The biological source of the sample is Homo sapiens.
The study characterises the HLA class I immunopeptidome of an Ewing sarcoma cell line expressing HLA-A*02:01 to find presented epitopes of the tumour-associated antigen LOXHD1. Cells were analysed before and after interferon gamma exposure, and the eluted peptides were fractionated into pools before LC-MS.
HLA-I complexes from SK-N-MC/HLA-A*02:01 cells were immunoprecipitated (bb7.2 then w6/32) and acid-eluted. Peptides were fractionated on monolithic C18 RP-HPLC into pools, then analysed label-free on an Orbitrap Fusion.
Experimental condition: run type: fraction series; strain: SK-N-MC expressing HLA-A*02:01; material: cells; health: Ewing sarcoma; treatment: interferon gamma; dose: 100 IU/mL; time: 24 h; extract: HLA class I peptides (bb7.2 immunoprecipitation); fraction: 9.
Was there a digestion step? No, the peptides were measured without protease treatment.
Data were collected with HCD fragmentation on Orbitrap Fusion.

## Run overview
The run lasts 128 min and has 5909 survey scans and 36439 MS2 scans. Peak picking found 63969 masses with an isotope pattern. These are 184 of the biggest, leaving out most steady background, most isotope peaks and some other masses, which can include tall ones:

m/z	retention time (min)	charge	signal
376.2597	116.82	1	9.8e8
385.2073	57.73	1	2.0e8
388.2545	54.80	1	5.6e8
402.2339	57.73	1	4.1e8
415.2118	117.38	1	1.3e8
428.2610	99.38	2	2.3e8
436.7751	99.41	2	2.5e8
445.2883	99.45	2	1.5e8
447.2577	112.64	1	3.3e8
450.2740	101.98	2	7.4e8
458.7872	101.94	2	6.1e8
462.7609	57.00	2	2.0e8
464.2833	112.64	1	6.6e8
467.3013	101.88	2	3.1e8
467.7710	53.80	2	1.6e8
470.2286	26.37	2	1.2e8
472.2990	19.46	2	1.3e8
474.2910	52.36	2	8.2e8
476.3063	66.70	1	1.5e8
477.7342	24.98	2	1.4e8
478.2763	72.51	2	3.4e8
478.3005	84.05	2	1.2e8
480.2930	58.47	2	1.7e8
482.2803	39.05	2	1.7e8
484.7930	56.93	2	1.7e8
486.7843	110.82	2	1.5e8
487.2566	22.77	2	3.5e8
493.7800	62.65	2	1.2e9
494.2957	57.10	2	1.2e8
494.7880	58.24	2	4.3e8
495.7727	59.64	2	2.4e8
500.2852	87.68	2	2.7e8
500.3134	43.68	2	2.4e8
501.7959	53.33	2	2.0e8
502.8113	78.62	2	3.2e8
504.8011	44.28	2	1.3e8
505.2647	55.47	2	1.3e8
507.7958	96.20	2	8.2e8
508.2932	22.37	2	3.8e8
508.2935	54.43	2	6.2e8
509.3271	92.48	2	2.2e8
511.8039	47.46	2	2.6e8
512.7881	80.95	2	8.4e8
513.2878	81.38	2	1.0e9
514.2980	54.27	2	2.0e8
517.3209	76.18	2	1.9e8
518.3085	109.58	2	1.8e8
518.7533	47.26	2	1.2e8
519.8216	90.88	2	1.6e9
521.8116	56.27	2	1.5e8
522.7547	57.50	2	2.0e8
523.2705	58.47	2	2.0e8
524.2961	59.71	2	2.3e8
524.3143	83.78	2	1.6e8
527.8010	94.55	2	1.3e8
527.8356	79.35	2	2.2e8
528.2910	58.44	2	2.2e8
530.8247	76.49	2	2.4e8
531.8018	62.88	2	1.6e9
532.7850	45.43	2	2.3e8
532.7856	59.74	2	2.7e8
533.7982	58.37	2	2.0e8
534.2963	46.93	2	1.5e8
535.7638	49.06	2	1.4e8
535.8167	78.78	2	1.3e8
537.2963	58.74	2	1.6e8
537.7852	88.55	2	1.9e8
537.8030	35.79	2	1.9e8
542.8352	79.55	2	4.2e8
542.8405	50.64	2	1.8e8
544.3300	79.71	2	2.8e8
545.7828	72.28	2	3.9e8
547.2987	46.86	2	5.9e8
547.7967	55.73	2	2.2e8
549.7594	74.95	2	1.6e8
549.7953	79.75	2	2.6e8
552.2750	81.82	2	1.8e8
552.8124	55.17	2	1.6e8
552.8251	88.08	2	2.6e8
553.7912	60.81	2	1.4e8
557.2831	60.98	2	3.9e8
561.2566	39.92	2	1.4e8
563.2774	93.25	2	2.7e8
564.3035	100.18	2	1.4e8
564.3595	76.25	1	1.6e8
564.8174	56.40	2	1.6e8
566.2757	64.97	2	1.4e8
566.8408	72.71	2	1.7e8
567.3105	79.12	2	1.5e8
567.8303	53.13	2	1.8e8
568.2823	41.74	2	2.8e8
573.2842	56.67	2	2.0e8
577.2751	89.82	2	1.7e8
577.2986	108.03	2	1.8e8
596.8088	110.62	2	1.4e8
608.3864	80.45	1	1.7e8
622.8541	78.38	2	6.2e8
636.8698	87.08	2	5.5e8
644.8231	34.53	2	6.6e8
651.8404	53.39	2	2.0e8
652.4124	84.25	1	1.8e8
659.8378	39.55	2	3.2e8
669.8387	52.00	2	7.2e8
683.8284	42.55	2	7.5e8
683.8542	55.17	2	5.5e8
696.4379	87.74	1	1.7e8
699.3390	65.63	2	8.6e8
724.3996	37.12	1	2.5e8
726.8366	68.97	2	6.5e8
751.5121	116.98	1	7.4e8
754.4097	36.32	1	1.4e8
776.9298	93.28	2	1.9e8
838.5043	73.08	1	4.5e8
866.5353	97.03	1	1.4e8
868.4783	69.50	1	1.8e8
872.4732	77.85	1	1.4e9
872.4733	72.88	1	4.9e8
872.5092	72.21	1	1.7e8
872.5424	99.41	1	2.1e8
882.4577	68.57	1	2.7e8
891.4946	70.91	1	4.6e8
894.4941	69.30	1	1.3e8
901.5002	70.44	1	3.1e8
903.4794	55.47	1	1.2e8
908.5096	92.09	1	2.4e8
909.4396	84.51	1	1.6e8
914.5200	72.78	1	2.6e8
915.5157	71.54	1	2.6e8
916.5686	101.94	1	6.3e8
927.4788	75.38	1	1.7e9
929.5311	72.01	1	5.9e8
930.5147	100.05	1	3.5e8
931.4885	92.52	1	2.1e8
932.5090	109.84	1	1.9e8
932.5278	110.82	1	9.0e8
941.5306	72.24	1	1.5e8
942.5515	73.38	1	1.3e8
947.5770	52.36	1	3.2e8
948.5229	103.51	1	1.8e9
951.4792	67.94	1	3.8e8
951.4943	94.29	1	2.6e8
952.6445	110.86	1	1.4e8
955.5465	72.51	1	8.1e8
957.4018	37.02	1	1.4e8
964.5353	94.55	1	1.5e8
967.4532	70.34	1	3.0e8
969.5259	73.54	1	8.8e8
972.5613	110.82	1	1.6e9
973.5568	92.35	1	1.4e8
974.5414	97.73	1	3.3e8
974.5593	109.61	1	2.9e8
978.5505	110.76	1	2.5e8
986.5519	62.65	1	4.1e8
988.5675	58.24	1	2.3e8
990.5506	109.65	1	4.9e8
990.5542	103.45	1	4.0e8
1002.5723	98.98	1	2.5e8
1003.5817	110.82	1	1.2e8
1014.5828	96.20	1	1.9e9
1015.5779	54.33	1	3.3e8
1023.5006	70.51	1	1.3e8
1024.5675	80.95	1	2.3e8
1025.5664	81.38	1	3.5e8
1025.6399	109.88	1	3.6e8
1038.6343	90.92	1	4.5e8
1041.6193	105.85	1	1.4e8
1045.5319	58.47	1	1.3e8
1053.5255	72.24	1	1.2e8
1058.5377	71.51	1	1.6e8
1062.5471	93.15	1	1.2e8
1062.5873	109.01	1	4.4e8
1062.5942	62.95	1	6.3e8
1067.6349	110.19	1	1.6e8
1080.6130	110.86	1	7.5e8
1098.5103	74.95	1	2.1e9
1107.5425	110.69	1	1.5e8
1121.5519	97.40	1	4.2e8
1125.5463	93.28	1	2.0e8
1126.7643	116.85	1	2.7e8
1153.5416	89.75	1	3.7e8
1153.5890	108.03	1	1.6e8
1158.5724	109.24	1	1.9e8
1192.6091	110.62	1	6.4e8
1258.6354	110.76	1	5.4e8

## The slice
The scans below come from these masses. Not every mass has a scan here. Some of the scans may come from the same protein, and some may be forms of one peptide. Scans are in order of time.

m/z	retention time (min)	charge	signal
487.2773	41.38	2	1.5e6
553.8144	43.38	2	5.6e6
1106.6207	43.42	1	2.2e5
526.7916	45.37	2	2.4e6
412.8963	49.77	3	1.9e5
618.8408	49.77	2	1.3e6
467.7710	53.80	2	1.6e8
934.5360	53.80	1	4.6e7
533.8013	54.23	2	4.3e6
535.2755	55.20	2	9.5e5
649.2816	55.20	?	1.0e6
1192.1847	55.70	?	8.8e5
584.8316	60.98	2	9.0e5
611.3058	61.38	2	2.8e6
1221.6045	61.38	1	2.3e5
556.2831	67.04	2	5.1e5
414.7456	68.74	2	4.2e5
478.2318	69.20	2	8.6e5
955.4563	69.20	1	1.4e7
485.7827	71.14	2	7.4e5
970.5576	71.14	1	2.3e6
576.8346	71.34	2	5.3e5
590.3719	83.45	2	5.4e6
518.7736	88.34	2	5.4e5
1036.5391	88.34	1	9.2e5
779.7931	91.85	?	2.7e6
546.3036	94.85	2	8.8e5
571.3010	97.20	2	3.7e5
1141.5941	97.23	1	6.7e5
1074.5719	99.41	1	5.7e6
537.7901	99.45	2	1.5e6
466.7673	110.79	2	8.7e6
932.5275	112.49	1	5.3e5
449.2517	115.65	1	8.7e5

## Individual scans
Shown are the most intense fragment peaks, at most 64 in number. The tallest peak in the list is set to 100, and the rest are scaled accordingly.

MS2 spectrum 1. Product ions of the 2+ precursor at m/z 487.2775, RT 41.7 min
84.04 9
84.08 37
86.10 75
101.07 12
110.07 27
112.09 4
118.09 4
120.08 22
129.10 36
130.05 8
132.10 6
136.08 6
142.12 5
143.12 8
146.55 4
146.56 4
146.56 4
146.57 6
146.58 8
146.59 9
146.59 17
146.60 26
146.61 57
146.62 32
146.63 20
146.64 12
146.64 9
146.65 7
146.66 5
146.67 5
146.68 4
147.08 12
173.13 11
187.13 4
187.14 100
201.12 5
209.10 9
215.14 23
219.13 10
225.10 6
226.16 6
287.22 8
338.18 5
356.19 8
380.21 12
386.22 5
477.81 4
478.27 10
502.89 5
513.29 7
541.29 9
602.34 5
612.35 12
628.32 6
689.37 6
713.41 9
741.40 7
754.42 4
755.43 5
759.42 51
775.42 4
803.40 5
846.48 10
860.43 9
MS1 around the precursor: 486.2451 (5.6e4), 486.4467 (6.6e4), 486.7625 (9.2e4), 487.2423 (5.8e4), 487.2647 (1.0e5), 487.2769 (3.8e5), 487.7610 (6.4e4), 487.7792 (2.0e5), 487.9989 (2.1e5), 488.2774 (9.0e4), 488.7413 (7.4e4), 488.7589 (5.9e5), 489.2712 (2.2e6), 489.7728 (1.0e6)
Candidates, best first:
- TIFGKAHSL: 99%
Source protein: MAP kinase-activating death domain protein (MADD, Q8WXG6)
Peak identities: 84.08 -> K-NH3 immonium | 86.10 -> L/I immonium | 110.07 -> H immonium | 120.08 -> F immonium | 132.10 -> y1+ | 187.14 -> a2+ | 201.12 -> y2-H2O+ | 209.10 -> AH internal | 215.14 -> b2+ | 219.13 -> y2+ | 225.10 -> HS internal | 338.18 -> y3-H2O+ | 356.19 -> y3+ | 380.21 -> y7++ | 478.27 -> parent-H2O++ | 612.35 -> y6+ | 741.40 -> y7-H2O+ | 755.43 -> b7+ | 759.42 -> y7+

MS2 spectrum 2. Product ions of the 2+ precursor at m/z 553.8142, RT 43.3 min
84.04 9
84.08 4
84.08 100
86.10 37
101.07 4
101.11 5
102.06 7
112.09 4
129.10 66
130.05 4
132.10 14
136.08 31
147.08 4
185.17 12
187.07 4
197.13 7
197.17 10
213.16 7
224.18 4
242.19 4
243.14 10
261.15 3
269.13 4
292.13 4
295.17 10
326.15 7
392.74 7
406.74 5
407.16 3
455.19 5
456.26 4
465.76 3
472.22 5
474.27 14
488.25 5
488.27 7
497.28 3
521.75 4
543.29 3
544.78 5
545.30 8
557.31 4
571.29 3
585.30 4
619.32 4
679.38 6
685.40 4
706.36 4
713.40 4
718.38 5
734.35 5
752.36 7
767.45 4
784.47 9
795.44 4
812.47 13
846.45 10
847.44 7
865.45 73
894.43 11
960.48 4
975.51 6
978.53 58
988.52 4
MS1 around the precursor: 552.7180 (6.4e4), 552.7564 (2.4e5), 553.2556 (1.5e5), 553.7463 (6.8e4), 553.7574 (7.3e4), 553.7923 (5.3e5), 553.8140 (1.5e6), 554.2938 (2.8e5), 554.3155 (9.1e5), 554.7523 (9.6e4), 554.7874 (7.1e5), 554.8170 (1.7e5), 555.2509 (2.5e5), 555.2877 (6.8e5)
Candidates, best first:
- KLGEREVYL: 99%
Source protein: Activity-dependent neuroprotector homeobox protein 2 (ADNP2, Q6IQ32)
Peak identities: 84.04 -> E-H2O immonium | 84.08 -> K-NH3 immonium | 86.10 -> L/I immonium | 101.11 -> a1+ | 102.06 -> E immonium | 112.09 -> R-NH3 immonium | 132.10 -> y1+ | 136.08 -> Y immonium | 187.07 -> GE internal | 224.18 -> b2-H2O+ | 242.19 -> b2+ | 295.17 -> y2+ | 406.74 -> b7++ | 456.26 -> LGER internal | 472.22 -> GERE internal | 488.27 -> b8++ | 545.30 -> parent-NH3++ | 679.38 -> y5+ | 685.40 -> a6+ | 713.40 -> b6+ | 784.47 -> a7+ | 795.44 -> b7-NH3+ | 812.47 -> b7+ | 847.44 -> y7-H2O+ | 865.45 -> y7+ | 978.53 -> y8+

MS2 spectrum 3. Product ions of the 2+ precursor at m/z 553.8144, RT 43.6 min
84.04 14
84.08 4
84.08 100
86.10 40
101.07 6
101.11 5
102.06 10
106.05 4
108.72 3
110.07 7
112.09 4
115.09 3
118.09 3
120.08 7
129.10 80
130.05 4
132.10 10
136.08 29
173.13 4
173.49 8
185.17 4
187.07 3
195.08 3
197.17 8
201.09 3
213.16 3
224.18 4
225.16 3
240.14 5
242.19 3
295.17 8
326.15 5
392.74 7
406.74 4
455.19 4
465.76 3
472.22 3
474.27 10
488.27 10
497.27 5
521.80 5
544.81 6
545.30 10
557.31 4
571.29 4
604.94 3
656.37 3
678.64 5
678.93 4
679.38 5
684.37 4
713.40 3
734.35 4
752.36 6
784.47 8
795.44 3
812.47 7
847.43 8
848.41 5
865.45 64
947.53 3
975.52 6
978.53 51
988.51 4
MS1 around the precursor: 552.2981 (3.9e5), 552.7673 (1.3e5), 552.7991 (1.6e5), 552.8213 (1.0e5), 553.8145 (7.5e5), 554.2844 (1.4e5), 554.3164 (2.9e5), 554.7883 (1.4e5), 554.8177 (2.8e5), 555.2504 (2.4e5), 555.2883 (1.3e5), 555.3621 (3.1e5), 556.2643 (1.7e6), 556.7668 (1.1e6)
Same precursor as scan 2 and at about the same time. Recurring here: that scan's b7+, b7++, b8++, y1+, y2+, y5+, y7+ and y8+.
Candidates, best first:
- KLGEREVYL: 99%
Source protein: Activity-dependent neuroprotector homeobox protein 2 (ADNP2, Q6IQ32)
Peak identities: 84.04 -> E-H2O immonium | 84.08 -> K-NH3 immonium | 86.10 -> L/I immonium | 101.11 -> a1+ | 102.06 -> E immonium | 112.09 -> R-NH3 immonium | 132.10 -> y1+ | 136.08 -> Y immonium | 187.07 -> GE internal | 224.18 -> b2-H2O+ | 225.16 -> b2-NH3+ | 242.19 -> b2+ | 295.17 -> y2+ | 406.74 -> b7++ | 472.22 -> GERE internal | 488.27 -> b8++ | 545.30 -> parent-NH3++ | 679.38 -> y5+ | 713.40 -> b6+ | 784.47 -> a7+ | 795.44 -> b7-NH3+ | 812.47 -> b7+ | 847.43 -> y7-H2O+ | 865.45 -> y7+ | 947.53 -> a8+ | 975.52 -> b8+ | 978.53 -> y8+

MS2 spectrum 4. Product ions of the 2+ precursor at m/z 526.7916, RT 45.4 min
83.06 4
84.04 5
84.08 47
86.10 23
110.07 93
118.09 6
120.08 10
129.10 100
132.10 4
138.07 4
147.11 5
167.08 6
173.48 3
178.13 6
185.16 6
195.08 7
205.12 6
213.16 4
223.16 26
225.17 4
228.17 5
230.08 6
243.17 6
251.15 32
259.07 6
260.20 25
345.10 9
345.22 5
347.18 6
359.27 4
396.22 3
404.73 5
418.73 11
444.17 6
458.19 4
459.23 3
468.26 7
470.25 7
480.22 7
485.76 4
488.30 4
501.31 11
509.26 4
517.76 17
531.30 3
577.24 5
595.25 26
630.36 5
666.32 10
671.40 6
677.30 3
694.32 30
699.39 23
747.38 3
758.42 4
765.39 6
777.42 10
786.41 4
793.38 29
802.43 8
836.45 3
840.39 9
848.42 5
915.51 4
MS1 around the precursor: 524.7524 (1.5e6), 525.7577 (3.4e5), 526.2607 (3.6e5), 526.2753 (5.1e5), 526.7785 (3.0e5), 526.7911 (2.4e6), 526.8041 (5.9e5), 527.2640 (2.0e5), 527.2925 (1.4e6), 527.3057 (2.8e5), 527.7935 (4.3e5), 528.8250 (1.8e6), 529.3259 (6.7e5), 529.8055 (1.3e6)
Candidates, best first:
- HLNDDVVKI: 99%
Source protein: Caveolin-1 (CAV1, Q03135)
Peak identities: 84.08 -> K-NH3 immonium | 86.10 -> L/I immonium | 110.07 -> H immonium | 132.10 -> y1+ | 223.16 -> a2+ | 228.17 -> VK internal | 230.08 -> ND internal | 243.17 -> y2-NH3+ | 251.15 -> b2+ | 260.20 -> y2+ | 345.10 -> NDD internal | 347.18 -> b3-H2O+ | 359.27 -> y3+ | 444.17 -> NDDV internal | 458.19 -> LNDD internal | 480.22 -> b4+ | 577.24 -> b5-H2O+ | 595.25 -> b5+ | 666.32 -> a6+ | 694.32 -> b6+ | 765.39 -> a7+ | 793.38 -> b7+ | 802.43 -> y7+ | 915.51 -> y8+

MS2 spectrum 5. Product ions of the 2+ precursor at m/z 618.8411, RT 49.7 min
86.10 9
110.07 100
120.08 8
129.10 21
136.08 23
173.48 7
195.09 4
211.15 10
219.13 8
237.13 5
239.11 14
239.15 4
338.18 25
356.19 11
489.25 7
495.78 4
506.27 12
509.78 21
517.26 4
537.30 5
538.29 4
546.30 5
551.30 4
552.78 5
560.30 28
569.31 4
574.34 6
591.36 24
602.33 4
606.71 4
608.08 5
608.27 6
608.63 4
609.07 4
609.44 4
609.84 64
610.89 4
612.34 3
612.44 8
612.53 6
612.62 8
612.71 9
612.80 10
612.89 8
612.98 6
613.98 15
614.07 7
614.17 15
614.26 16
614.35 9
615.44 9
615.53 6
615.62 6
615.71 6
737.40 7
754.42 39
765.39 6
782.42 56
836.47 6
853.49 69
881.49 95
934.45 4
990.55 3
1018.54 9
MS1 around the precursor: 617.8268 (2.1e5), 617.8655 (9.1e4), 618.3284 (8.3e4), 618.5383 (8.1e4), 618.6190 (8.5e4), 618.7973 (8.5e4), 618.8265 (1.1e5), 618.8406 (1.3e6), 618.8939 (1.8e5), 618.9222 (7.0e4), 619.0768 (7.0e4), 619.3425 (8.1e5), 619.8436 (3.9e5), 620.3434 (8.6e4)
Candidates, best first:
- RVYSIYVHTV: 99%
Source protein: Caveolin-1 (CAV1, Q03135)
Peak identities: 86.10 -> L/I immonium | 110.07 -> H immonium | 136.08 -> Y immonium | 219.13 -> y2+ | 237.13 -> VH internal | 239.11 -> HT internal | 239.15 -> b2-NH3+ | 338.18 -> y3-H2O+ | 356.19 -> y3+ | 489.25 -> b4-NH3+ | 506.27 -> b4+ | 509.78 -> b8++ | 551.30 -> b9-H2O++ | 560.30 -> b9++ | 602.33 -> b5-NH3+ | 609.84 -> parent-H2O++ | 754.42 -> a6+ | 765.39 -> b6-NH3+ | 782.42 -> b6+ | 853.49 -> a7+ | 881.49 -> b7+ | 990.55 -> a8+ | 1018.54 -> b8+

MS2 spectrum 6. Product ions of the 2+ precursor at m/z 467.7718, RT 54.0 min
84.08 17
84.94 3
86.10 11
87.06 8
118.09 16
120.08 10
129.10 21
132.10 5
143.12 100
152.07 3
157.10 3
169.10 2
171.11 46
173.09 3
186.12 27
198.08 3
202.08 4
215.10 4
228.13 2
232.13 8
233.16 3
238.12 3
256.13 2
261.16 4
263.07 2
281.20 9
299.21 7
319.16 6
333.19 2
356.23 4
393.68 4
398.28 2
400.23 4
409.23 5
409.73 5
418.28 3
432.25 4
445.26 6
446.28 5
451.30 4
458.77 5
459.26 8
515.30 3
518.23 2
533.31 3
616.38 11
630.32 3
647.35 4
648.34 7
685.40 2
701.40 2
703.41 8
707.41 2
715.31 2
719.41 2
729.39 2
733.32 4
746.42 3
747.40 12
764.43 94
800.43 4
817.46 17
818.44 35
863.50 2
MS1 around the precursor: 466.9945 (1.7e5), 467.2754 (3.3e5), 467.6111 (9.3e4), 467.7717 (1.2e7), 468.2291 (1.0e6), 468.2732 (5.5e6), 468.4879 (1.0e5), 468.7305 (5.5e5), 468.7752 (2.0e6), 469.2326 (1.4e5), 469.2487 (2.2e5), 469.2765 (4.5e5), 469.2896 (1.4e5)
Candidates, best first:
- AVGKIFSNV: 99%
Source protein: Caveolin-1 (CAV1, Q03135)
Peak identities: 84.08 -> K-NH3 immonium | 86.10 -> L/I immonium | 87.06 -> N immonium | 118.09 -> y1+ | 120.08 -> F immonium | 129.10 -> VG-CO internal | 143.12 -> a2+ | 157.10 -> VG internal | 171.11 -> b2+ | 186.12 -> GK internal | 202.08 -> SN internal | 215.10 -> y2-NH3+ | 228.13 -> b3+ | 232.13 -> y2+ | 233.16 -> IF-CO internal | 261.16 -> IF internal | 299.21 -> GKI internal | 319.16 -> y3+ | 356.23 -> b4+ | 398.28 -> VGKI internal | 400.23 -> b8-H2O++ | 409.23 -> b8++ | 432.25 -> y8++ | 446.28 -> GKIF internal | 451.30 -> b5-H2O+ | 458.77 -> parent-H2O++ | 459.26 -> parent-NH3++ | 616.38 -> b6+ | 685.40 -> b7-H2O+ | 703.41 -> b7+ | 707.41 -> y6+ | 746.42 -> y7-H2O+ | 747.40 -> y7-NH3+ | 764.43 -> y7+ | 800.43 -> b8-NH3+ | 817.46 -> b8+ | 863.50 -> y8+

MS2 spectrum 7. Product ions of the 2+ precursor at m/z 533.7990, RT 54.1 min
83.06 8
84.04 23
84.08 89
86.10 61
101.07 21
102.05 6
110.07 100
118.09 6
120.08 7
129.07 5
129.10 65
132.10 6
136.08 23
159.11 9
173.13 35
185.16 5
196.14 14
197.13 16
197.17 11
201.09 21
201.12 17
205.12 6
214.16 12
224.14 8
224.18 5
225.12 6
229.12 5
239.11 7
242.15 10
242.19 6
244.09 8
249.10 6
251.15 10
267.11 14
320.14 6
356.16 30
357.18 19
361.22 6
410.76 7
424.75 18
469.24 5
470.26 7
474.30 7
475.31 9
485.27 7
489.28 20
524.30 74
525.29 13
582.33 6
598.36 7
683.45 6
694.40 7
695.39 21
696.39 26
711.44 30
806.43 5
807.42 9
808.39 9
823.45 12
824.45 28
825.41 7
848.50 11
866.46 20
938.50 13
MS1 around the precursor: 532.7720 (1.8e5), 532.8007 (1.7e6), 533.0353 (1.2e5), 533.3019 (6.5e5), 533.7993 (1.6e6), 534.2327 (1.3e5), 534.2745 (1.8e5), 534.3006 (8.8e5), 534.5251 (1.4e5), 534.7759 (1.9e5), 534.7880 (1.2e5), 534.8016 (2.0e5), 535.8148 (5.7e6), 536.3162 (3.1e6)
Candidates, best first:
- KLQDLLHEA: 98%
Source protein: Steroid hormone receptor ERR2 (ESRRB, O95718)
Peak identities: 84.04 -> E-H2O immonium | 84.08 -> K-NH3 immonium | 86.10 -> L/I immonium | 101.07 -> Q immonium | 102.05 -> E immonium | 110.07 -> H immonium | 201.09 -> y2-H2O+ | 224.18 -> b2-H2O+ | 242.19 -> b2+ | 356.16 -> y3+ | 357.18 -> LQD internal | 424.75 -> b7++ | 469.24 -> y4+ | 470.26 -> LQDL internal | 485.27 -> b4+ | 489.28 -> b8++ | 525.29 -> parent-NH3++ | 582.33 -> y5+ | 598.36 -> b5+ | 683.45 -> a6+ | 711.44 -> b6+ | 808.39 -> y7-NH3+ | 825.41 -> y7+ | 848.50 -> b7+ | 938.50 -> y8+

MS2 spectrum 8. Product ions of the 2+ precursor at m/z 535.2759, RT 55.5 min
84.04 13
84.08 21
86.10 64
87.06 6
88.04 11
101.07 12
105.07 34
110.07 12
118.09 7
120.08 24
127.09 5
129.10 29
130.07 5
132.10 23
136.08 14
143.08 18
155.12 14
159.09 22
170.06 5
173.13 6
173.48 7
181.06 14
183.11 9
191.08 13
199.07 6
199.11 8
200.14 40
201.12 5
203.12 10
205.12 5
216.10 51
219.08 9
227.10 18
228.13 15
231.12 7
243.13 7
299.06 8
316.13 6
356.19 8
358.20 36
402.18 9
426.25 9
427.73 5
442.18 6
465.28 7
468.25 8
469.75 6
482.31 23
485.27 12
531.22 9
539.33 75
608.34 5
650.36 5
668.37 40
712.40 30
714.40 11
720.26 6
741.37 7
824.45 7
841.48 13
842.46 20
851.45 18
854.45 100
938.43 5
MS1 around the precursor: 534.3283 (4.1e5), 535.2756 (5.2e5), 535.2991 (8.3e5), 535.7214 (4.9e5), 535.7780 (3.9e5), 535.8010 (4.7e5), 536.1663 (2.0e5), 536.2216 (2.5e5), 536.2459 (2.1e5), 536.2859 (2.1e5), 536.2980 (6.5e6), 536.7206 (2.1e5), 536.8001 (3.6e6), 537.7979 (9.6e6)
Candidates, best first:
- SQWEGPPRL: 99%
Source protein: Pleckstrin homology domain-containing family S member 1 (PLEKHS1, Q5SXH7)
Peak identities: 84.04 -> E-H2O immonium | 86.10 -> L/I immonium | 101.07 -> Q immonium | 132.10 -> y1+ | 159.09 -> W immonium | 199.07 -> b2-NH3+ | 216.10 -> b2+ | 316.13 -> WE internal | 402.18 -> b3+ | 427.73 -> y7++ | 465.28 -> y4-NH3+ | 482.31 -> y4+ | 531.22 -> b4+ | 539.33 -> y5+ | 650.36 -> y6-H2O+ | 668.37 -> y6+ | 854.45 -> y7+
Likely co-fragmented peptide: NLQEKVPEL/2 at m/z 535.30, with 228.13 -> b2+ | 356.19 -> b3+ | 358.20 -> y3+ | 712.40 -> b6+ | 714.40 -> y6+ | 842.46 -> y7+

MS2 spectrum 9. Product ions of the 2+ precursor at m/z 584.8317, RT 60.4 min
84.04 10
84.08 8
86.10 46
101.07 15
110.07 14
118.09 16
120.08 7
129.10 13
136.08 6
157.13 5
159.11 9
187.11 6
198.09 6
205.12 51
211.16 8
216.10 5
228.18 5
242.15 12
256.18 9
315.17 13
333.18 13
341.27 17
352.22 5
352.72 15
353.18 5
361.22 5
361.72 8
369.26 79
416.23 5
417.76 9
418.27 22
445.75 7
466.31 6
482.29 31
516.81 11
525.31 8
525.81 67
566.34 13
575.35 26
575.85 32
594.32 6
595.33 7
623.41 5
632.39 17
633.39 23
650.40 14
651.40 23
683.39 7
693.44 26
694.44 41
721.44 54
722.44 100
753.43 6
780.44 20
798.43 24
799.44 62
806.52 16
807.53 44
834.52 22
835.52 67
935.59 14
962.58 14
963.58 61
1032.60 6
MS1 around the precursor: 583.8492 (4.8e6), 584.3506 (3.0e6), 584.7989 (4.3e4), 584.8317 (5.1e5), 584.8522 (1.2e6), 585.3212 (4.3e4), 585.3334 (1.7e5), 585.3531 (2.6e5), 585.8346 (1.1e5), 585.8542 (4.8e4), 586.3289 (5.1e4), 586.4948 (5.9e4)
Candidates, best first:
- KM[Oxidation]IPPGIHFL: 90%
Source protein: Protein AAR2 homolog (AAR2, Q9Y312)
Peak identities: 84.08 -> K-NH3 immonium | 86.10 -> L/I immonium | 110.07 -> H immonium | 120.08 -> F immonium | 361.22 -> a3+ | 416.23 -> y3+ | 445.75 -> b8++ | 683.39 -> y6+ | 753.43 -> b7+ | 780.44 -> y7+
Likely co-fragmented peptide: RVLPPSALQSV/2 at m/z 583.85, with 118.09 -> y1+ | 205.12 -> y2+ | 256.18 -> b2+ | 333.18 -> y3+ | 369.26 -> b3+ | 466.31 -> b4+ | 650.40 -> b6+ | 721.44 -> b7+ | 798.43 -> y8+ | 834.52 -> b8+ | 962.58 -> b9+

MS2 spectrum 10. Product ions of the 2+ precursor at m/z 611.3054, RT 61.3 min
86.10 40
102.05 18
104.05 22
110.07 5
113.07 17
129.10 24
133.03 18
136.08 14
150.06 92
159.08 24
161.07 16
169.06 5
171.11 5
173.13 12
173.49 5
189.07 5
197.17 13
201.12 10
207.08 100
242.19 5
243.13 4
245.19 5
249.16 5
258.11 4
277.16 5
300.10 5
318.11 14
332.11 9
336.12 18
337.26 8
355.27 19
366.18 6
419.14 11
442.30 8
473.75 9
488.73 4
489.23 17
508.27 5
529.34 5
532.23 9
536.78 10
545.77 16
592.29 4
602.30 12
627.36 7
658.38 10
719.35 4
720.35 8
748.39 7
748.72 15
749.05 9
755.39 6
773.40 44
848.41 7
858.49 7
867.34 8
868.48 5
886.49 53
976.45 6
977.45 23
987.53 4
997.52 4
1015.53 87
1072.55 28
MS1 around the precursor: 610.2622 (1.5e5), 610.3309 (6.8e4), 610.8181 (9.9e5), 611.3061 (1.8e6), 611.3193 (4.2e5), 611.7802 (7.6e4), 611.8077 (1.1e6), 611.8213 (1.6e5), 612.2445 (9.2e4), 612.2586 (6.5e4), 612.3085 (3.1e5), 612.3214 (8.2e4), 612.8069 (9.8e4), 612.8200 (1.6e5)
Candidates, best first:
- KLLSSEDIEGM: 99%
Source protein: Methionine aminopeptidase 1 (METAP1, P53582)
Peak identities: 86.10 -> L/I immonium | 102.05 -> E immonium | 104.05 -> M immonium | 150.06 -> y1+ | 173.13 -> LS-CO internal | 189.07 -> y2-H2O+ | 201.12 -> LS internal | 207.08 -> y2+ | 242.19 -> b2+ | 243.13 -> IE internal | 318.11 -> y3-H2O+ | 332.11 -> SED internal | 336.12 -> y3+ | 337.26 -> b3-H2O+ | 355.27 -> b3+ | 419.14 -> SSED internal | 442.30 -> b4+ | 508.27 -> b9++ | 529.34 -> b5+ | 536.78 -> b10++ | 602.30 -> parent-H2O++ | 658.38 -> b6+ | 755.39 -> b7-H2O+ | 773.40 -> b7+ | 858.49 -> a8+ | 867.34 -> y8+ | 868.48 -> b8-H2O+ | 886.49 -> b8+ | 987.53 -> a9+ | 997.52 -> b9-H2O+ | 1015.53 -> b9+ | 1072.55 -> b10+

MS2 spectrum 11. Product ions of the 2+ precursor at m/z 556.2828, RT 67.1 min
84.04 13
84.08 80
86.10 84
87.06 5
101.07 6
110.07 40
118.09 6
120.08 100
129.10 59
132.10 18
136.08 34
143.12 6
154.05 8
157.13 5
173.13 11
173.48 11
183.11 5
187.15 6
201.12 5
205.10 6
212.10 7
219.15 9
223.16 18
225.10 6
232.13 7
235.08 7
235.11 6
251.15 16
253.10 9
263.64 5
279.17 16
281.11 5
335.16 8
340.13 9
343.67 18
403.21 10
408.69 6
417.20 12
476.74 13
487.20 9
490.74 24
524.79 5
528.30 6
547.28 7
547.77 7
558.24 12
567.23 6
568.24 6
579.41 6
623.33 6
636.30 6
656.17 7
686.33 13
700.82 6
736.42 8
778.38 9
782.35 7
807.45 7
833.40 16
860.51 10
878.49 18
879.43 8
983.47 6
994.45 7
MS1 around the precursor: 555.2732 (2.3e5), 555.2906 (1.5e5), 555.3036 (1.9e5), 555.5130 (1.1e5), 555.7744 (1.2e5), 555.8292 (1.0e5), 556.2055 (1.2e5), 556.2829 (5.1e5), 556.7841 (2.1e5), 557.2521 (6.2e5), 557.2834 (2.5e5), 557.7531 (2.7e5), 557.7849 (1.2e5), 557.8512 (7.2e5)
Candidates, best first:
- KAFSHDFFL: 98%
Source protein: Zinc finger protein 527 (ZNF527, Q8NB42)
Peak identities: 84.08 -> K-NH3 immonium | 86.10 -> L/I immonium | 110.07 -> H immonium | 120.08 -> F immonium | 132.10 -> y1+ | 183.11 -> b2-NH3+ | 225.10 -> SH internal | 235.11 -> FS internal | 253.10 -> HD internal | 279.17 -> y2+ | 335.16 -> b6-NH3++ | 340.13 -> SHD internal | 343.67 -> b6++ | 408.69 -> b7-NH3++ | 417.20 -> b7++ | 487.20 -> FSHD internal | 490.74 -> b8++ | 547.28 -> parent-H2O++ | 547.77 -> parent-NH3++ | 686.33 -> b6+ | 833.40 -> b7+ | 983.47 -> y8+

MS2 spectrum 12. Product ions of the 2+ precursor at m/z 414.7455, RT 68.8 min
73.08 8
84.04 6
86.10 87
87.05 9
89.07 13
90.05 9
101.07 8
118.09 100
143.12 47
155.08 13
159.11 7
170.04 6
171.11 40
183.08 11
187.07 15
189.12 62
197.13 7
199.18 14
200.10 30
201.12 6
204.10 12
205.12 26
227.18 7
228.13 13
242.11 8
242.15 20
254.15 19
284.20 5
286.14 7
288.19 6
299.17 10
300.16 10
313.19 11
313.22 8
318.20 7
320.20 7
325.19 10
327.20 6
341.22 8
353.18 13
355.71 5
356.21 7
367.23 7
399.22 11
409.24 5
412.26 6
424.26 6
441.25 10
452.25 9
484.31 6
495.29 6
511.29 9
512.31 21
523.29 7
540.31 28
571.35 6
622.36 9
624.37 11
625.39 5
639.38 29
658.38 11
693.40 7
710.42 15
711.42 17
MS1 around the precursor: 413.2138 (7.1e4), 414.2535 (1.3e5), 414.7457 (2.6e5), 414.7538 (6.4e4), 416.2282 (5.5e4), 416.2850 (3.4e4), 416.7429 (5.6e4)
Candidates, best first:
- AVSPGVLSV: 80%
Source protein: Activity-dependent neuroprotector homeobox protein 2 (ADNP2, Q6IQ32), if the peptide is right
Peak identities: 86.10 -> L/I immonium | 118.09 -> y1+ | 143.12 -> a2+ | 171.11 -> b2+ | 205.12 -> y2+ | 242.11 -> SPG internal | 254.15 -> PGV internal | 318.20 -> y3+ | 367.23 -> PGVL internal | 511.29 -> b6+ | 571.35 -> y6+ | 624.37 -> b7+ | 658.38 -> y7+ | 693.40 -> b8-H2O+

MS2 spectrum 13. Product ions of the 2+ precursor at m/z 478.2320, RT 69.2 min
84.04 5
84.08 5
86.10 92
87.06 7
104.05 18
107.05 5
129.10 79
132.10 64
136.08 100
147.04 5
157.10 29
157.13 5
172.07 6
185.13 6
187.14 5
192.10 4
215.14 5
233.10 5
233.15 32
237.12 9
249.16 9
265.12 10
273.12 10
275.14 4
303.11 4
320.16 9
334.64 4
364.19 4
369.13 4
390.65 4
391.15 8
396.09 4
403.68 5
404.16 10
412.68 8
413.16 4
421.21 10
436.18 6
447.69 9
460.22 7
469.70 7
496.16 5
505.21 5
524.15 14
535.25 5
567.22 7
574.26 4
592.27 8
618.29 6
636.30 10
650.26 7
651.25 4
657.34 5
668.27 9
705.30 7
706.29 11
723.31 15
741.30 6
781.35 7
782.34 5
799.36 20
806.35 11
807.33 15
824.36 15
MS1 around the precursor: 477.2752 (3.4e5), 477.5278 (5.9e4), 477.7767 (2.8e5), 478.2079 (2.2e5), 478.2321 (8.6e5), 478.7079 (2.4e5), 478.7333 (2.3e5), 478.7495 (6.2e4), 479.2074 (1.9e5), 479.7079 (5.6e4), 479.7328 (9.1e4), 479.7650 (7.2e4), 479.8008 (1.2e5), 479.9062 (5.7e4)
Candidates, best first:
- GVYTGNMTL: 99%
Source protein: Activity-dependent neuroprotector homeobox protein 2 (ADNP2, Q6IQ32)
Peak identities: 86.10 -> L/I immonium | 87.06 -> N immonium | 104.05 -> M immonium | 129.10 -> a2+ | 132.10 -> y1+ | 136.08 -> Y immonium | 157.10 -> b2+ | 172.07 -> GN internal | 215.14 -> y2-H2O+ | 233.10 -> MT internal | 233.15 -> y2+ | 237.12 -> YT-CO internal | 265.12 -> YT internal | 273.12 -> TGN internal | 303.11 -> GNM internal | 320.16 -> b3+ | 364.19 -> y3+ | 404.16 -> TGNM internal | 421.21 -> b4+ | 436.18 -> YTGN internal | 460.22 -> b5-H2O+ | 535.25 -> y5+ | 574.26 -> b6-H2O+ | 592.27 -> b6+ | 618.29 -> y6-H2O+ | 636.30 -> y6+ | 705.30 -> b7-H2O+ | 706.29 -> b7-NH3+ | 723.31 -> b7+ | 781.35 -> y7-H2O+ | 782.34 -> y7-NH3+ | 799.36 -> y7+ | 806.35 -> b8-H2O+ | 807.33 -> b8-NH3+ | 824.36 -> b8+

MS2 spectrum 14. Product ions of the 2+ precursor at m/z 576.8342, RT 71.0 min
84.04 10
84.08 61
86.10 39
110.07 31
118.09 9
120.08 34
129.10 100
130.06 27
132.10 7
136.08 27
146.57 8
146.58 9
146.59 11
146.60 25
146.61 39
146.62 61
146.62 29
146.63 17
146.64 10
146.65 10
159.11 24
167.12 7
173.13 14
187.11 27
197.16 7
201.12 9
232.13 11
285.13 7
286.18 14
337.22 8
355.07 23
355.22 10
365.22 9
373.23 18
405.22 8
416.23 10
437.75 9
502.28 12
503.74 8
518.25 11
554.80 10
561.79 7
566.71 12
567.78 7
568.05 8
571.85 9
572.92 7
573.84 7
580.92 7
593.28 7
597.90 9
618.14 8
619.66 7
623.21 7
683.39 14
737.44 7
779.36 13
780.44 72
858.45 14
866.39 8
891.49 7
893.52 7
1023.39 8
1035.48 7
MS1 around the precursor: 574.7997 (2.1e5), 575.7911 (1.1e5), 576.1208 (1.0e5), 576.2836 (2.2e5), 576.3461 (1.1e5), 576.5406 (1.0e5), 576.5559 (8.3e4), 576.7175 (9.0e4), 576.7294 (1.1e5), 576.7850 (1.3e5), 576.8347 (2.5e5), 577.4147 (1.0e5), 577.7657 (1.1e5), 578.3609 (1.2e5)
Against scan 9, the neutral mass is about 15.99 Da lighter. Recurring here: that scan's y3+, y6+ and y7+. Moved by the same mass, divided by the ion's charge: scan 9's b7+ to 737.44, b8++ to 437.75.
Candidates, best first:
- KMIPPGIHFL: 99%
Source protein: Protein AAR2 homolog (AAR2, Q9Y312)
Peak identities: 84.08 -> K-NH3 immonium | 86.10 -> L/I immonium | 110.07 -> H immonium | 120.08 -> F immonium | 132.10 -> y1+ | 355.22 -> b3-H2O+ | 365.22 -> IPPG internal | 373.23 -> b3+ | 405.22 -> PGIH internal | 416.23 -> y3+ | 437.75 -> b8++ | 502.28 -> b9-H2O++ | 683.39 -> y6+ | 737.44 -> b7+ | 780.44 -> y7+ | 893.52 -> y8+

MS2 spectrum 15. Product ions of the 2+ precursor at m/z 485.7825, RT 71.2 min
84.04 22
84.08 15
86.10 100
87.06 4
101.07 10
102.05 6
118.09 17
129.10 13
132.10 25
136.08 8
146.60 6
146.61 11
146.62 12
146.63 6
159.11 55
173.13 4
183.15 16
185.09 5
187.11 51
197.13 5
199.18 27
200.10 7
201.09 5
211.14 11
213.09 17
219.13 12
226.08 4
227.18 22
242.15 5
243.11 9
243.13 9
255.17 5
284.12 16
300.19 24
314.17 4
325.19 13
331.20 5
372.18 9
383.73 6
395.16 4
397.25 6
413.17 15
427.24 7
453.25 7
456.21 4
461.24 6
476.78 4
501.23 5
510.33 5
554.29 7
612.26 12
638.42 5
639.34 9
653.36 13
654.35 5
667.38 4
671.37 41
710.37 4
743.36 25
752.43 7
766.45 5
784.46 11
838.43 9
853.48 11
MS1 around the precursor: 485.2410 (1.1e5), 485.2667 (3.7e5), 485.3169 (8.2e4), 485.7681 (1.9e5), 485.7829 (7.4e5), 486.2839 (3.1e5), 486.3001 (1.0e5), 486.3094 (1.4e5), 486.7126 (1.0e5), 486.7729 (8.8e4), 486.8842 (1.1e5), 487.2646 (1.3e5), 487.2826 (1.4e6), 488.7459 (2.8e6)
Candidates, best first:
- SVLPINQTV: 99%
Source protein: Activity-dependent neuroprotector homeobox protein 2 (ADNP2, Q6IQ32)
Peak identities: 84.04 -> Q-NH3 immonium | 86.10 -> L/I immonium | 87.06 -> N immonium | 101.07 -> Q immonium | 118.09 -> y1+ | 159.11 -> a2+ | 183.15 -> LP-CO internal | 187.11 -> b2+ | 211.14 -> LP internal | 219.13 -> y2+ | 243.11 -> NQ internal | 300.19 -> b3+ | 325.19 -> PIN internal | 397.25 -> b4+ | 453.25 -> PINQ internal | 461.24 -> y4+ | 476.78 -> parent-H2O++ | 510.33 -> b5+ | 554.29 -> PINQT internal | 653.36 -> y6-H2O+ | 654.35 -> y6-NH3+ | 671.37 -> y6+ | 752.43 -> b7+ | 766.45 -> y7-H2O+ | 784.46 -> y7+ | 853.48 -> b8+

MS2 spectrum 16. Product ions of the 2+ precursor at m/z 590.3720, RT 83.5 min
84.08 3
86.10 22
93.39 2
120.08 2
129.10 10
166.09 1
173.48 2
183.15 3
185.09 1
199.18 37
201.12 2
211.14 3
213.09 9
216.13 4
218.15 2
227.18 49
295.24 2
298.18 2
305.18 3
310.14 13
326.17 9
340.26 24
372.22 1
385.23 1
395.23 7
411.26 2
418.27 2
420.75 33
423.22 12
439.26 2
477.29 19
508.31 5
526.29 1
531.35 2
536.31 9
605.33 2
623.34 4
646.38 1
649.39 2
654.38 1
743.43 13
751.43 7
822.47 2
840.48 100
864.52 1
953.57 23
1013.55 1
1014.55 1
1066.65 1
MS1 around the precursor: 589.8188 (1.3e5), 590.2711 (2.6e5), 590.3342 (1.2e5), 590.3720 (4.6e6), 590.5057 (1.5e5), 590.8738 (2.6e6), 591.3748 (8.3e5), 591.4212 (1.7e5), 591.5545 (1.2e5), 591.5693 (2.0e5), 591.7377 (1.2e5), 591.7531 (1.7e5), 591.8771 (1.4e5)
Candidates, best first:
- LLLPPDIISKA: 99%
Source protein: Zinc finger protein 318 (ZNF318, Q5VUA4)
Peak identities: 84.08 -> K-NH3 immonium | 86.10 -> L/I immonium | 183.15 -> LP-CO internal | 185.09 -> PD-CO internal | 199.18 -> a2+ | 201.12 -> y2-NH3+ | 211.14 -> LP internal | 213.09 -> PD internal | 216.13 -> SK internal | 218.15 -> y2+ | 227.18 -> b2+ | 305.18 -> y3+ | 310.14 -> PPD internal | 326.17 -> PDI internal | 340.26 -> b3+ | 372.22 -> y7++ | 418.27 -> y4+ | 420.75 -> y8++ | 423.22 -> LPPD internal | 439.26 -> PDII internal | 477.29 -> y9++ | 526.29 -> PDIIS internal | 531.35 -> y5+ | 536.31 -> PPDII internal | 623.34 -> PPDIIS internal | 646.38 -> y6+ | 649.39 -> b6+ | 654.38 -> PDIISK internal | 743.43 -> y7+ | 822.47 -> y8-H2O+ | 840.48 -> y8+ | 953.57 -> y9+ | 1066.65 -> y10+

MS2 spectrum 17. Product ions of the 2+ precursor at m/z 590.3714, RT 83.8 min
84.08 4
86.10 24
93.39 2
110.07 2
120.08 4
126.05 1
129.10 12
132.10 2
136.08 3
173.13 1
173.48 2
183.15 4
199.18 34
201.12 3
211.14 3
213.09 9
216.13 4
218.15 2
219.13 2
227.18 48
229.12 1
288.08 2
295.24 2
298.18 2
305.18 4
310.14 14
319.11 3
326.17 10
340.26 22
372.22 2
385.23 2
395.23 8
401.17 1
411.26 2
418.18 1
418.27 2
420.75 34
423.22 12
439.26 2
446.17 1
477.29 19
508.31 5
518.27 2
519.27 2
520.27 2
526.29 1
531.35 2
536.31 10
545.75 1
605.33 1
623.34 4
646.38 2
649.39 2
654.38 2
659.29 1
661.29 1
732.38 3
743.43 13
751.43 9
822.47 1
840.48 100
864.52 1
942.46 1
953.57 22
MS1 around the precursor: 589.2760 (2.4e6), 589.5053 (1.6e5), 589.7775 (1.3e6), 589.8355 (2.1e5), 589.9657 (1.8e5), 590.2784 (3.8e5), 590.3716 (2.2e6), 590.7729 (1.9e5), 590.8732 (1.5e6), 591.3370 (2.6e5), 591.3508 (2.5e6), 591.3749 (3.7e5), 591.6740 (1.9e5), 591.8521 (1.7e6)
The same precursor as scan 16 and at about the same time. Recurring here: that scan's y5+, y6+, y7+, y7++, y8+, y8++, y9+ and y9++.
Candidates, best first:
- LLLPPDIISKA: 99%
Source protein: Zinc finger protein 318 (ZNF318, Q5VUA4)
Peak identities: 84.08 -> K-NH3 immonium | 86.10 -> L/I immonium | 183.15 -> LP-CO internal | 199.18 -> a2+ | 201.12 -> y2-NH3+ | 211.14 -> LP internal | 213.09 -> PD internal | 216.13 -> SK internal | 218.15 -> y2+ | 227.18 -> b2+ | 229.12 -> DI internal | 305.18 -> y3+ | 310.14 -> PPD internal | 326.17 -> PDI internal | 340.26 -> b3+ | 372.22 -> y7++ | 418.27 -> y4+ | 420.75 -> y8++ | 423.22 -> LPPD internal | 439.26 -> PDII internal | 477.29 -> y9++ | 526.29 -> PDIIS internal | 531.35 -> y5+ | 536.31 -> PPDII internal | 623.34 -> PPDIIS internal | 646.38 -> y6+ | 649.39 -> b6+ | 654.38 -> PDIISK internal | 743.43 -> y7+ | 822.47 -> y8-H2O+ | 840.48 -> y8+ | 953.57 -> y9+

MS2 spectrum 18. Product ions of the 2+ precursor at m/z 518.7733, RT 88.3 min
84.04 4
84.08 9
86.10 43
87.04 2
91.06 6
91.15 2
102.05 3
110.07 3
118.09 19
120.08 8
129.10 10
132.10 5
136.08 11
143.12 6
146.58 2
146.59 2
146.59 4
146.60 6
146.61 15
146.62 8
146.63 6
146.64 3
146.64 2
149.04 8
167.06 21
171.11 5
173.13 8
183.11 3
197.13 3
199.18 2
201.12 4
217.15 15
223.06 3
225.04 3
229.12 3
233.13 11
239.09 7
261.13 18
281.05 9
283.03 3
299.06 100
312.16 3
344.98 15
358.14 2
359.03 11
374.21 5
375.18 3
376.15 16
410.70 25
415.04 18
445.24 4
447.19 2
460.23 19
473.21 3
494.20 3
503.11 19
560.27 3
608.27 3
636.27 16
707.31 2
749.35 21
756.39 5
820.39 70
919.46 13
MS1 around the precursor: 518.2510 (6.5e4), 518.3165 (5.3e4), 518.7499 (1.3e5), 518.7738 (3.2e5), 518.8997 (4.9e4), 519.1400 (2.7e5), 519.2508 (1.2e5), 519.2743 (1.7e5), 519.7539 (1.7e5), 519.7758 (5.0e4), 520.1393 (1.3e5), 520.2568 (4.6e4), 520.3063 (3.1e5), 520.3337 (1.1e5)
Candidates, best first:
- M[Oxidation]LDPYIAVV: 99%
Source protein: Vesicular acetylcholine transporter (SLC18A3, Q16572)
Peak identities: 86.10 -> L/I immonium | 118.09 -> y1+ | 136.08 -> Y immonium | 197.13 -> b2-CH4SO+ | 217.15 -> y2+ | 233.13 -> a2+ | 261.13 -> b2+ | 312.16 -> b3-CH4SO+ | 358.14 -> b3-H2O+ | 374.21 -> PYI internal | 376.15 -> b3+ | 445.24 -> PYIA internal | 473.21 -> b4+ | 608.27 -> a5+ | 636.27 -> b5+ | 749.35 -> b6+ | 756.39 -> b7-CH4SO+ | 820.39 -> b7+ | 919.46 -> b8+

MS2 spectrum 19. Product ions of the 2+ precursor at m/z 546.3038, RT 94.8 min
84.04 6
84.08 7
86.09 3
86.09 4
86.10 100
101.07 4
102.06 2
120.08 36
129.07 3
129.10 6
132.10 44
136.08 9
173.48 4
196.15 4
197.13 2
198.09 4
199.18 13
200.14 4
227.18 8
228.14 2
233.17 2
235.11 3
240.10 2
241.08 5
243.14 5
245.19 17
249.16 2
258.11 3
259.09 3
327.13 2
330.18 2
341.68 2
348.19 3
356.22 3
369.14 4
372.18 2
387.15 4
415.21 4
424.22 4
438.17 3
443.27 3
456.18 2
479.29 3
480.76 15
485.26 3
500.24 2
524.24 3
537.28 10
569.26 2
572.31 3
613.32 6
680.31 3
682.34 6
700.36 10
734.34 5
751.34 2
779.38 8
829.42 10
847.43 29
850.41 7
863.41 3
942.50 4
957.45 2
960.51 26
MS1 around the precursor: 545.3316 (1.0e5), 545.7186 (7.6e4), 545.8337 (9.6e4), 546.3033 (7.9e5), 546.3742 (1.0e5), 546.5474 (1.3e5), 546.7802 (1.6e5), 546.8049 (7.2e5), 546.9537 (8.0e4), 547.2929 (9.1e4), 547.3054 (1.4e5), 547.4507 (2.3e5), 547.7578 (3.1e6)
Candidates, best first:
- LEELQSFLL: 70%
- IIEEQSFLL: 20%
Peak identities (first sequence): 84.04 -> E-H2O immonium | 86.10 -> L/I immonium | 101.07 -> Q immonium | 102.06 -> E immonium | 120.08 -> F immonium | 132.10 -> y1+ | 227.18 -> y2-H2O+ | 235.11 -> SF internal | 241.08 -> EE-H2O internal | 243.14 -> b2+ | 245.19 -> y2+ | 259.09 -> EE internal | 330.18 -> SFL-H2O internal | 348.19 -> SFL internal | 372.18 -> b3+ | 479.29 -> y4+ | 485.26 -> b4+ | 500.24 -> EELQ internal | 613.32 -> b5+ | 682.34 -> b6-H2O+ | 700.36 -> b6+ | 829.42 -> b7-H2O+ | 847.43 -> b7+ | 942.50 -> b8-H2O+ | 960.51 -> b8+

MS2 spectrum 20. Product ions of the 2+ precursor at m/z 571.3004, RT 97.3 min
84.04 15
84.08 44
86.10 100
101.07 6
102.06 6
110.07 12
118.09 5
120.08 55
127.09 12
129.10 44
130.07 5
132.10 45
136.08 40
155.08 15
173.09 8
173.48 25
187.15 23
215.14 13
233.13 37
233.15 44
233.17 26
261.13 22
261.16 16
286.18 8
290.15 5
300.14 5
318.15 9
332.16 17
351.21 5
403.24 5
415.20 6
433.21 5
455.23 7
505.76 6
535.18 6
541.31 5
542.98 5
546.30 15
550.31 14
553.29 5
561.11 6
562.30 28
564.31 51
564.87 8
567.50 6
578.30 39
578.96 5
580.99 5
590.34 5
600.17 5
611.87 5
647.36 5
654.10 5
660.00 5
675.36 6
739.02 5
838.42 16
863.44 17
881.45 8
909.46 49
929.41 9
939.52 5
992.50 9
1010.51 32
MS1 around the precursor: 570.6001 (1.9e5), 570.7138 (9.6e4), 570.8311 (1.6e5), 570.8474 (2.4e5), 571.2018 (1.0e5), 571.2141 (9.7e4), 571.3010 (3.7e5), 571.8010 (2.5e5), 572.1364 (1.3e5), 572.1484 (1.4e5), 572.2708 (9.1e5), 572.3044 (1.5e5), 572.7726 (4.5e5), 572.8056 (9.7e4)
Candidates, best first:
- FLGPYPYATL: 99%
Source protein: Protein AAR2 homolog (AAR2, Q9Y312)
Peak identities: 86.10 -> L/I immonium | 120.08 -> F immonium | 127.09 -> GP-CO internal | 132.10 -> y1+ | 136.08 -> Y immonium | 155.08 -> GP internal | 173.09 -> AT internal | 215.14 -> y2-H2O+ | 233.13 -> PY-CO internal | 233.15 -> y2+ | 233.17 -> a2+ | 261.13 -> PY internal | 261.16 -> b2+ | 286.18 -> y3-H2O+ | 318.15 -> GPY internal | 332.16 -> PYA internal | 415.20 -> GPYP internal | 433.21 -> PYAT internal | 546.30 -> y5-H2O+ | 550.31 -> a5+ | 562.30 -> parent-H2O++ | 564.31 -> y5+ | 578.30 -> b5+ | 647.36 -> a6+ | 675.36 -> b6+ | 838.42 -> b7+ | 863.44 -> y8-H2O+ | 881.45 -> y8+ | 909.46 -> b8+ | 992.50 -> b9-H2O+ | 1010.51 -> b9+

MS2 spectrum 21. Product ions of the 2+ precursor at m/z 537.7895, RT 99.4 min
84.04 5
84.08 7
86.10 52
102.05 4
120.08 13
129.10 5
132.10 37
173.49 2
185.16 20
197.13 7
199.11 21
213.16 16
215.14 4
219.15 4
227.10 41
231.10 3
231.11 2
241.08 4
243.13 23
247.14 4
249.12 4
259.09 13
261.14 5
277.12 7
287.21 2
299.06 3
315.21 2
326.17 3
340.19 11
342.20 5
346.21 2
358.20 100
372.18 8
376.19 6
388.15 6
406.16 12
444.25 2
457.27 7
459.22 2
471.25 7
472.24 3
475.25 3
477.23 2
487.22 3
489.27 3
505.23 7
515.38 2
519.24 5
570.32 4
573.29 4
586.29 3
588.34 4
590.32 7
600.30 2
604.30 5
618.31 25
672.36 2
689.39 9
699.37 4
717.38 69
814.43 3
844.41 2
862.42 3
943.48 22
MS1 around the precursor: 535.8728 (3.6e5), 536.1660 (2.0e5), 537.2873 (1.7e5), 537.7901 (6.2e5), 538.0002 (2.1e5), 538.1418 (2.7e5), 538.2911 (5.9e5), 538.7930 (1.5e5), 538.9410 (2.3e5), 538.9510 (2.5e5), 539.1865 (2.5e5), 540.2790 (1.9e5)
Candidates, best first:
- VLEEFVPEI: 99%
Source protein: MAP kinase-activating death domain protein (MADD, Q8WXG6)
Peak identities: 84.04 -> E-H2O immonium | 86.10 -> L/I immonium | 102.05 -> E immonium | 120.08 -> F immonium | 132.10 -> y1+ | 185.16 -> a2+ | 197.13 -> VP internal | 199.11 -> PE-CO internal | 213.16 -> b2+ | 219.15 -> FV-CO internal | 227.10 -> PE internal | 231.10 -> EE-CO internal | 241.08 -> EE-H2O internal | 243.13 -> y2-H2O+ | 247.14 -> FV internal | 249.12 -> EF-CO internal | 259.09 -> EE internal | 261.14 -> y2+ | 277.12 -> EF internal | 326.17 -> VPE internal | 340.19 -> y3-H2O+ | 342.20 -> b3+ | 358.20 -> y3+ | 372.18 -> LEE internal | 376.19 -> EFV internal | 388.15 -> EEF-H2O internal | 406.16 -> EEF internal | 457.27 -> y4+ | 471.25 -> b4+ | 505.23 -> EEFV internal | 519.24 -> LEEF internal | 590.32 -> a5+ | 600.30 -> b5-H2O+ | 618.31 -> b5+ | 689.39 -> a6+ | 699.37 -> b6-H2O+ | 717.38 -> b6+ | 814.43 -> b7+ | 844.41 -> y7-H2O+ | 862.42 -> y7+ | 943.48 -> b8+

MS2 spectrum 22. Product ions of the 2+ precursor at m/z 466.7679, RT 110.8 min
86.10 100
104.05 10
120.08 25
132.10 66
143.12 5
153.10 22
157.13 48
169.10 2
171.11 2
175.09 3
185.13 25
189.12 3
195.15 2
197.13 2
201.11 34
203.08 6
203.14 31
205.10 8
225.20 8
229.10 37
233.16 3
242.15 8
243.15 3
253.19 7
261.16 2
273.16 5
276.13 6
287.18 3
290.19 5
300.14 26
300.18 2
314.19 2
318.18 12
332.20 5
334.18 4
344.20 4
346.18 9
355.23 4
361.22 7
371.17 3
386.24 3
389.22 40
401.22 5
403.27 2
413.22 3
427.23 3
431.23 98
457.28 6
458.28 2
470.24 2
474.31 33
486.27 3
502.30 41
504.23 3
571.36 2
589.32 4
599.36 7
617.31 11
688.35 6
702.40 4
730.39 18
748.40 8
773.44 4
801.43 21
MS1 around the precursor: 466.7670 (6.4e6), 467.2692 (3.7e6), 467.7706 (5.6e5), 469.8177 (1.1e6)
Candidates, best first:
- ALFGIPMAL: 99%
Source protein: Caveolin-1 (CAV1, Q03135)
Peak identities: 86.10 -> L/I immonium | 104.05 -> M immonium | 120.08 -> F immonium | 132.10 -> y1+ | 143.12 -> GI-CO internal | 157.13 -> a2+ | 171.11 -> GI internal | 175.09 -> MA-CO internal | 185.13 -> b2+ | 201.11 -> PM-CO internal | 203.08 -> MA internal | 203.14 -> y2+ | 205.10 -> FG internal | 229.10 -> PM internal | 233.16 -> LF-CO internal | 261.16 -> LF internal | 300.14 -> PMA internal | 314.19 -> b3-H2O+ | 318.18 -> LFG internal | 332.20 -> b3+ | 334.18 -> y3+ | 361.22 -> a4+ | 389.22 -> b4+ | 413.22 -> y4-H2O+ | 431.23 -> y4+ | 474.31 -> a5+ | 502.30 -> b5+ | 571.36 -> a6+ | 599.36 -> b6+ | 702.40 -> a7+ | 730.39 -> b7+ | 748.40 -> y7+ | 773.44 -> a8+ | 801.43 -> b8+

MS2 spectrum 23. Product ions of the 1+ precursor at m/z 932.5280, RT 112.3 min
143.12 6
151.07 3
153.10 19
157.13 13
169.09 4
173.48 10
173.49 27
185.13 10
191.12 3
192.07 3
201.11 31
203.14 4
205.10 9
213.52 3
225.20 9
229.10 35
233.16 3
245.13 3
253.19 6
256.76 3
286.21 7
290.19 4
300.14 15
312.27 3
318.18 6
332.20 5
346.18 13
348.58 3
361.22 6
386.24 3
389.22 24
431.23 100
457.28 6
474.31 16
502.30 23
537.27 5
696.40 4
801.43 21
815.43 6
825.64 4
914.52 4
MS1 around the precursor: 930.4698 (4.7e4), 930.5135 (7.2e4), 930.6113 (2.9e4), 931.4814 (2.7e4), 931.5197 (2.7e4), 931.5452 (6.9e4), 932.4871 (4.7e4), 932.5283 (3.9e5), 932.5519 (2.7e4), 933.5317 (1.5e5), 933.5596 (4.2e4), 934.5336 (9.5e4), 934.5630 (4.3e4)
The same neutral mass as scan 22, in a different charge state. Shared peaks include that scan's b2+, b3+, b4+, b5+, b8+, y2+ and y4+.
Candidates, best first:
- ALFGIPMAL: 99%
Source protein: Caveolin-1 (CAV1, Q03135)
Peak identities: 157.13 -> a2+ | 185.13 -> b2+ | 201.11 -> PM-CO internal | 203.14 -> y2+ | 205.10 -> FG internal | 229.10 -> PM internal | 300.14 -> PMA internal | 318.18 -> LFG internal | 332.20 -> b3+ | 361.22 -> a4+ | 389.22 -> b4+ | 431.23 -> y4+ | 474.31 -> a5+ | 502.30 -> b5+ | 801.43 -> b8+ | 914.52 -> parent-H2O+

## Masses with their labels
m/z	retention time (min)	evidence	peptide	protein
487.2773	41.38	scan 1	TIFGKAHSL	MADD
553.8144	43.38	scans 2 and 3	KLGEREVYL	ADNP2
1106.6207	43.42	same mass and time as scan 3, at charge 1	KLGEREVYL	ADNP2
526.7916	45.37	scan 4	HLNDDVVKI	CAV1
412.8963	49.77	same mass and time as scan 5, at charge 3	RVYSIYVHTV	CAV1
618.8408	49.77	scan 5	RVYSIYVHTV	CAV1
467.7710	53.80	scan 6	AVGKIFSNV	CAV1
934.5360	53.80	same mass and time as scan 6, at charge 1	AVGKIFSNV	CAV1
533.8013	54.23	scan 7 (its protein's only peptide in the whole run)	KLQDLLHEA	ESRRB (rests on one peptide)
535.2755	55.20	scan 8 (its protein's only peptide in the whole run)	SQWEGPPRL	PLEKHS1 (rests on one peptide)
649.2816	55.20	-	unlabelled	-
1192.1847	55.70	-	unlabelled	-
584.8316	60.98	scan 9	KM[Oxidation]IPPGIHFL	AAR2
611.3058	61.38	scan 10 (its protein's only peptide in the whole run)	KLLSSEDIEGM	METAP1 (rests on one peptide)
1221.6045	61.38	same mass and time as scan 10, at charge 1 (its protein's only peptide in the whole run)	KLLSSEDIEGM	METAP1 (rests on one peptide)
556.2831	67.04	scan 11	KAFSHDFFL	ZNF527
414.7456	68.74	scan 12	AVSPGVLSV (uncertain)	ADNP2, if the peptide is right
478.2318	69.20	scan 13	GVYTGNMTL	ADNP2
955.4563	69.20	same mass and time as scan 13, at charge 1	GVYTGNMTL	ADNP2
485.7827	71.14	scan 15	SVLPINQTV	ADNP2
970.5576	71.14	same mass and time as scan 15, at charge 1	SVLPINQTV	ADNP2
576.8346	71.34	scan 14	KMIPPGIHFL	AAR2
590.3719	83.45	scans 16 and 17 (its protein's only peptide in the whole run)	LLLPPDIISKA	ZNF318 (rests on one peptide)
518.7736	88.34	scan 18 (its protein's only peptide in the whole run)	M[Oxidation]LDPYIAVV	SLC18A3 (rests on one peptide)
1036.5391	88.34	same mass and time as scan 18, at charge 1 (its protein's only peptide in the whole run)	M[Oxidation]LDPYIAVV	SLC18A3 (rests on one peptide)
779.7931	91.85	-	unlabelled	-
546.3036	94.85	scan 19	LEELQSFLL (uncertain)	-
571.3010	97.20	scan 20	FLGPYPYATL	AAR2
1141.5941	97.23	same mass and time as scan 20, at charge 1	FLGPYPYATL	AAR2
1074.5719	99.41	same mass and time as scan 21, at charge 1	VLEEFVPEI	MADD
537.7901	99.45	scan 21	VLEEFVPEI	MADD
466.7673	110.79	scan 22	ALFGIPMAL	CAV1
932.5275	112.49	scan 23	ALFGIPMAL	CAV1
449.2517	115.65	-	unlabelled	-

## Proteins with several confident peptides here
- Scans 1 and 21: 2 peptides of MAP kinase-activating death domain protein (MADD, Q8WXG6). These scans cover residues 1251-1259 and 1593-1601 of its 1647 residues.
- Scans 2, 3, 13 and 15: 3 peptides of Activity-dependent neuroprotector homeobox protein 2 (ADNP2, Q6IQ32). These scans cover residues 388-396, 833-841 and 920-928 of its 1131 residues. Scan 12 may belong here too.
- Scans 4, 5, 6, 22 and 23: 4 peptides of Caveolin-1 (CAV1, Q03135). These scans cover residues 58-66, 105-113, 146-155 and 162-170 of its 178 residues.
- Scans 9, 14 and 20: 2 peptides of Protein AAR2 homolog (AAR2, Q9Y312). These scans cover residues 49-58 and 121-130 of its 384 residues.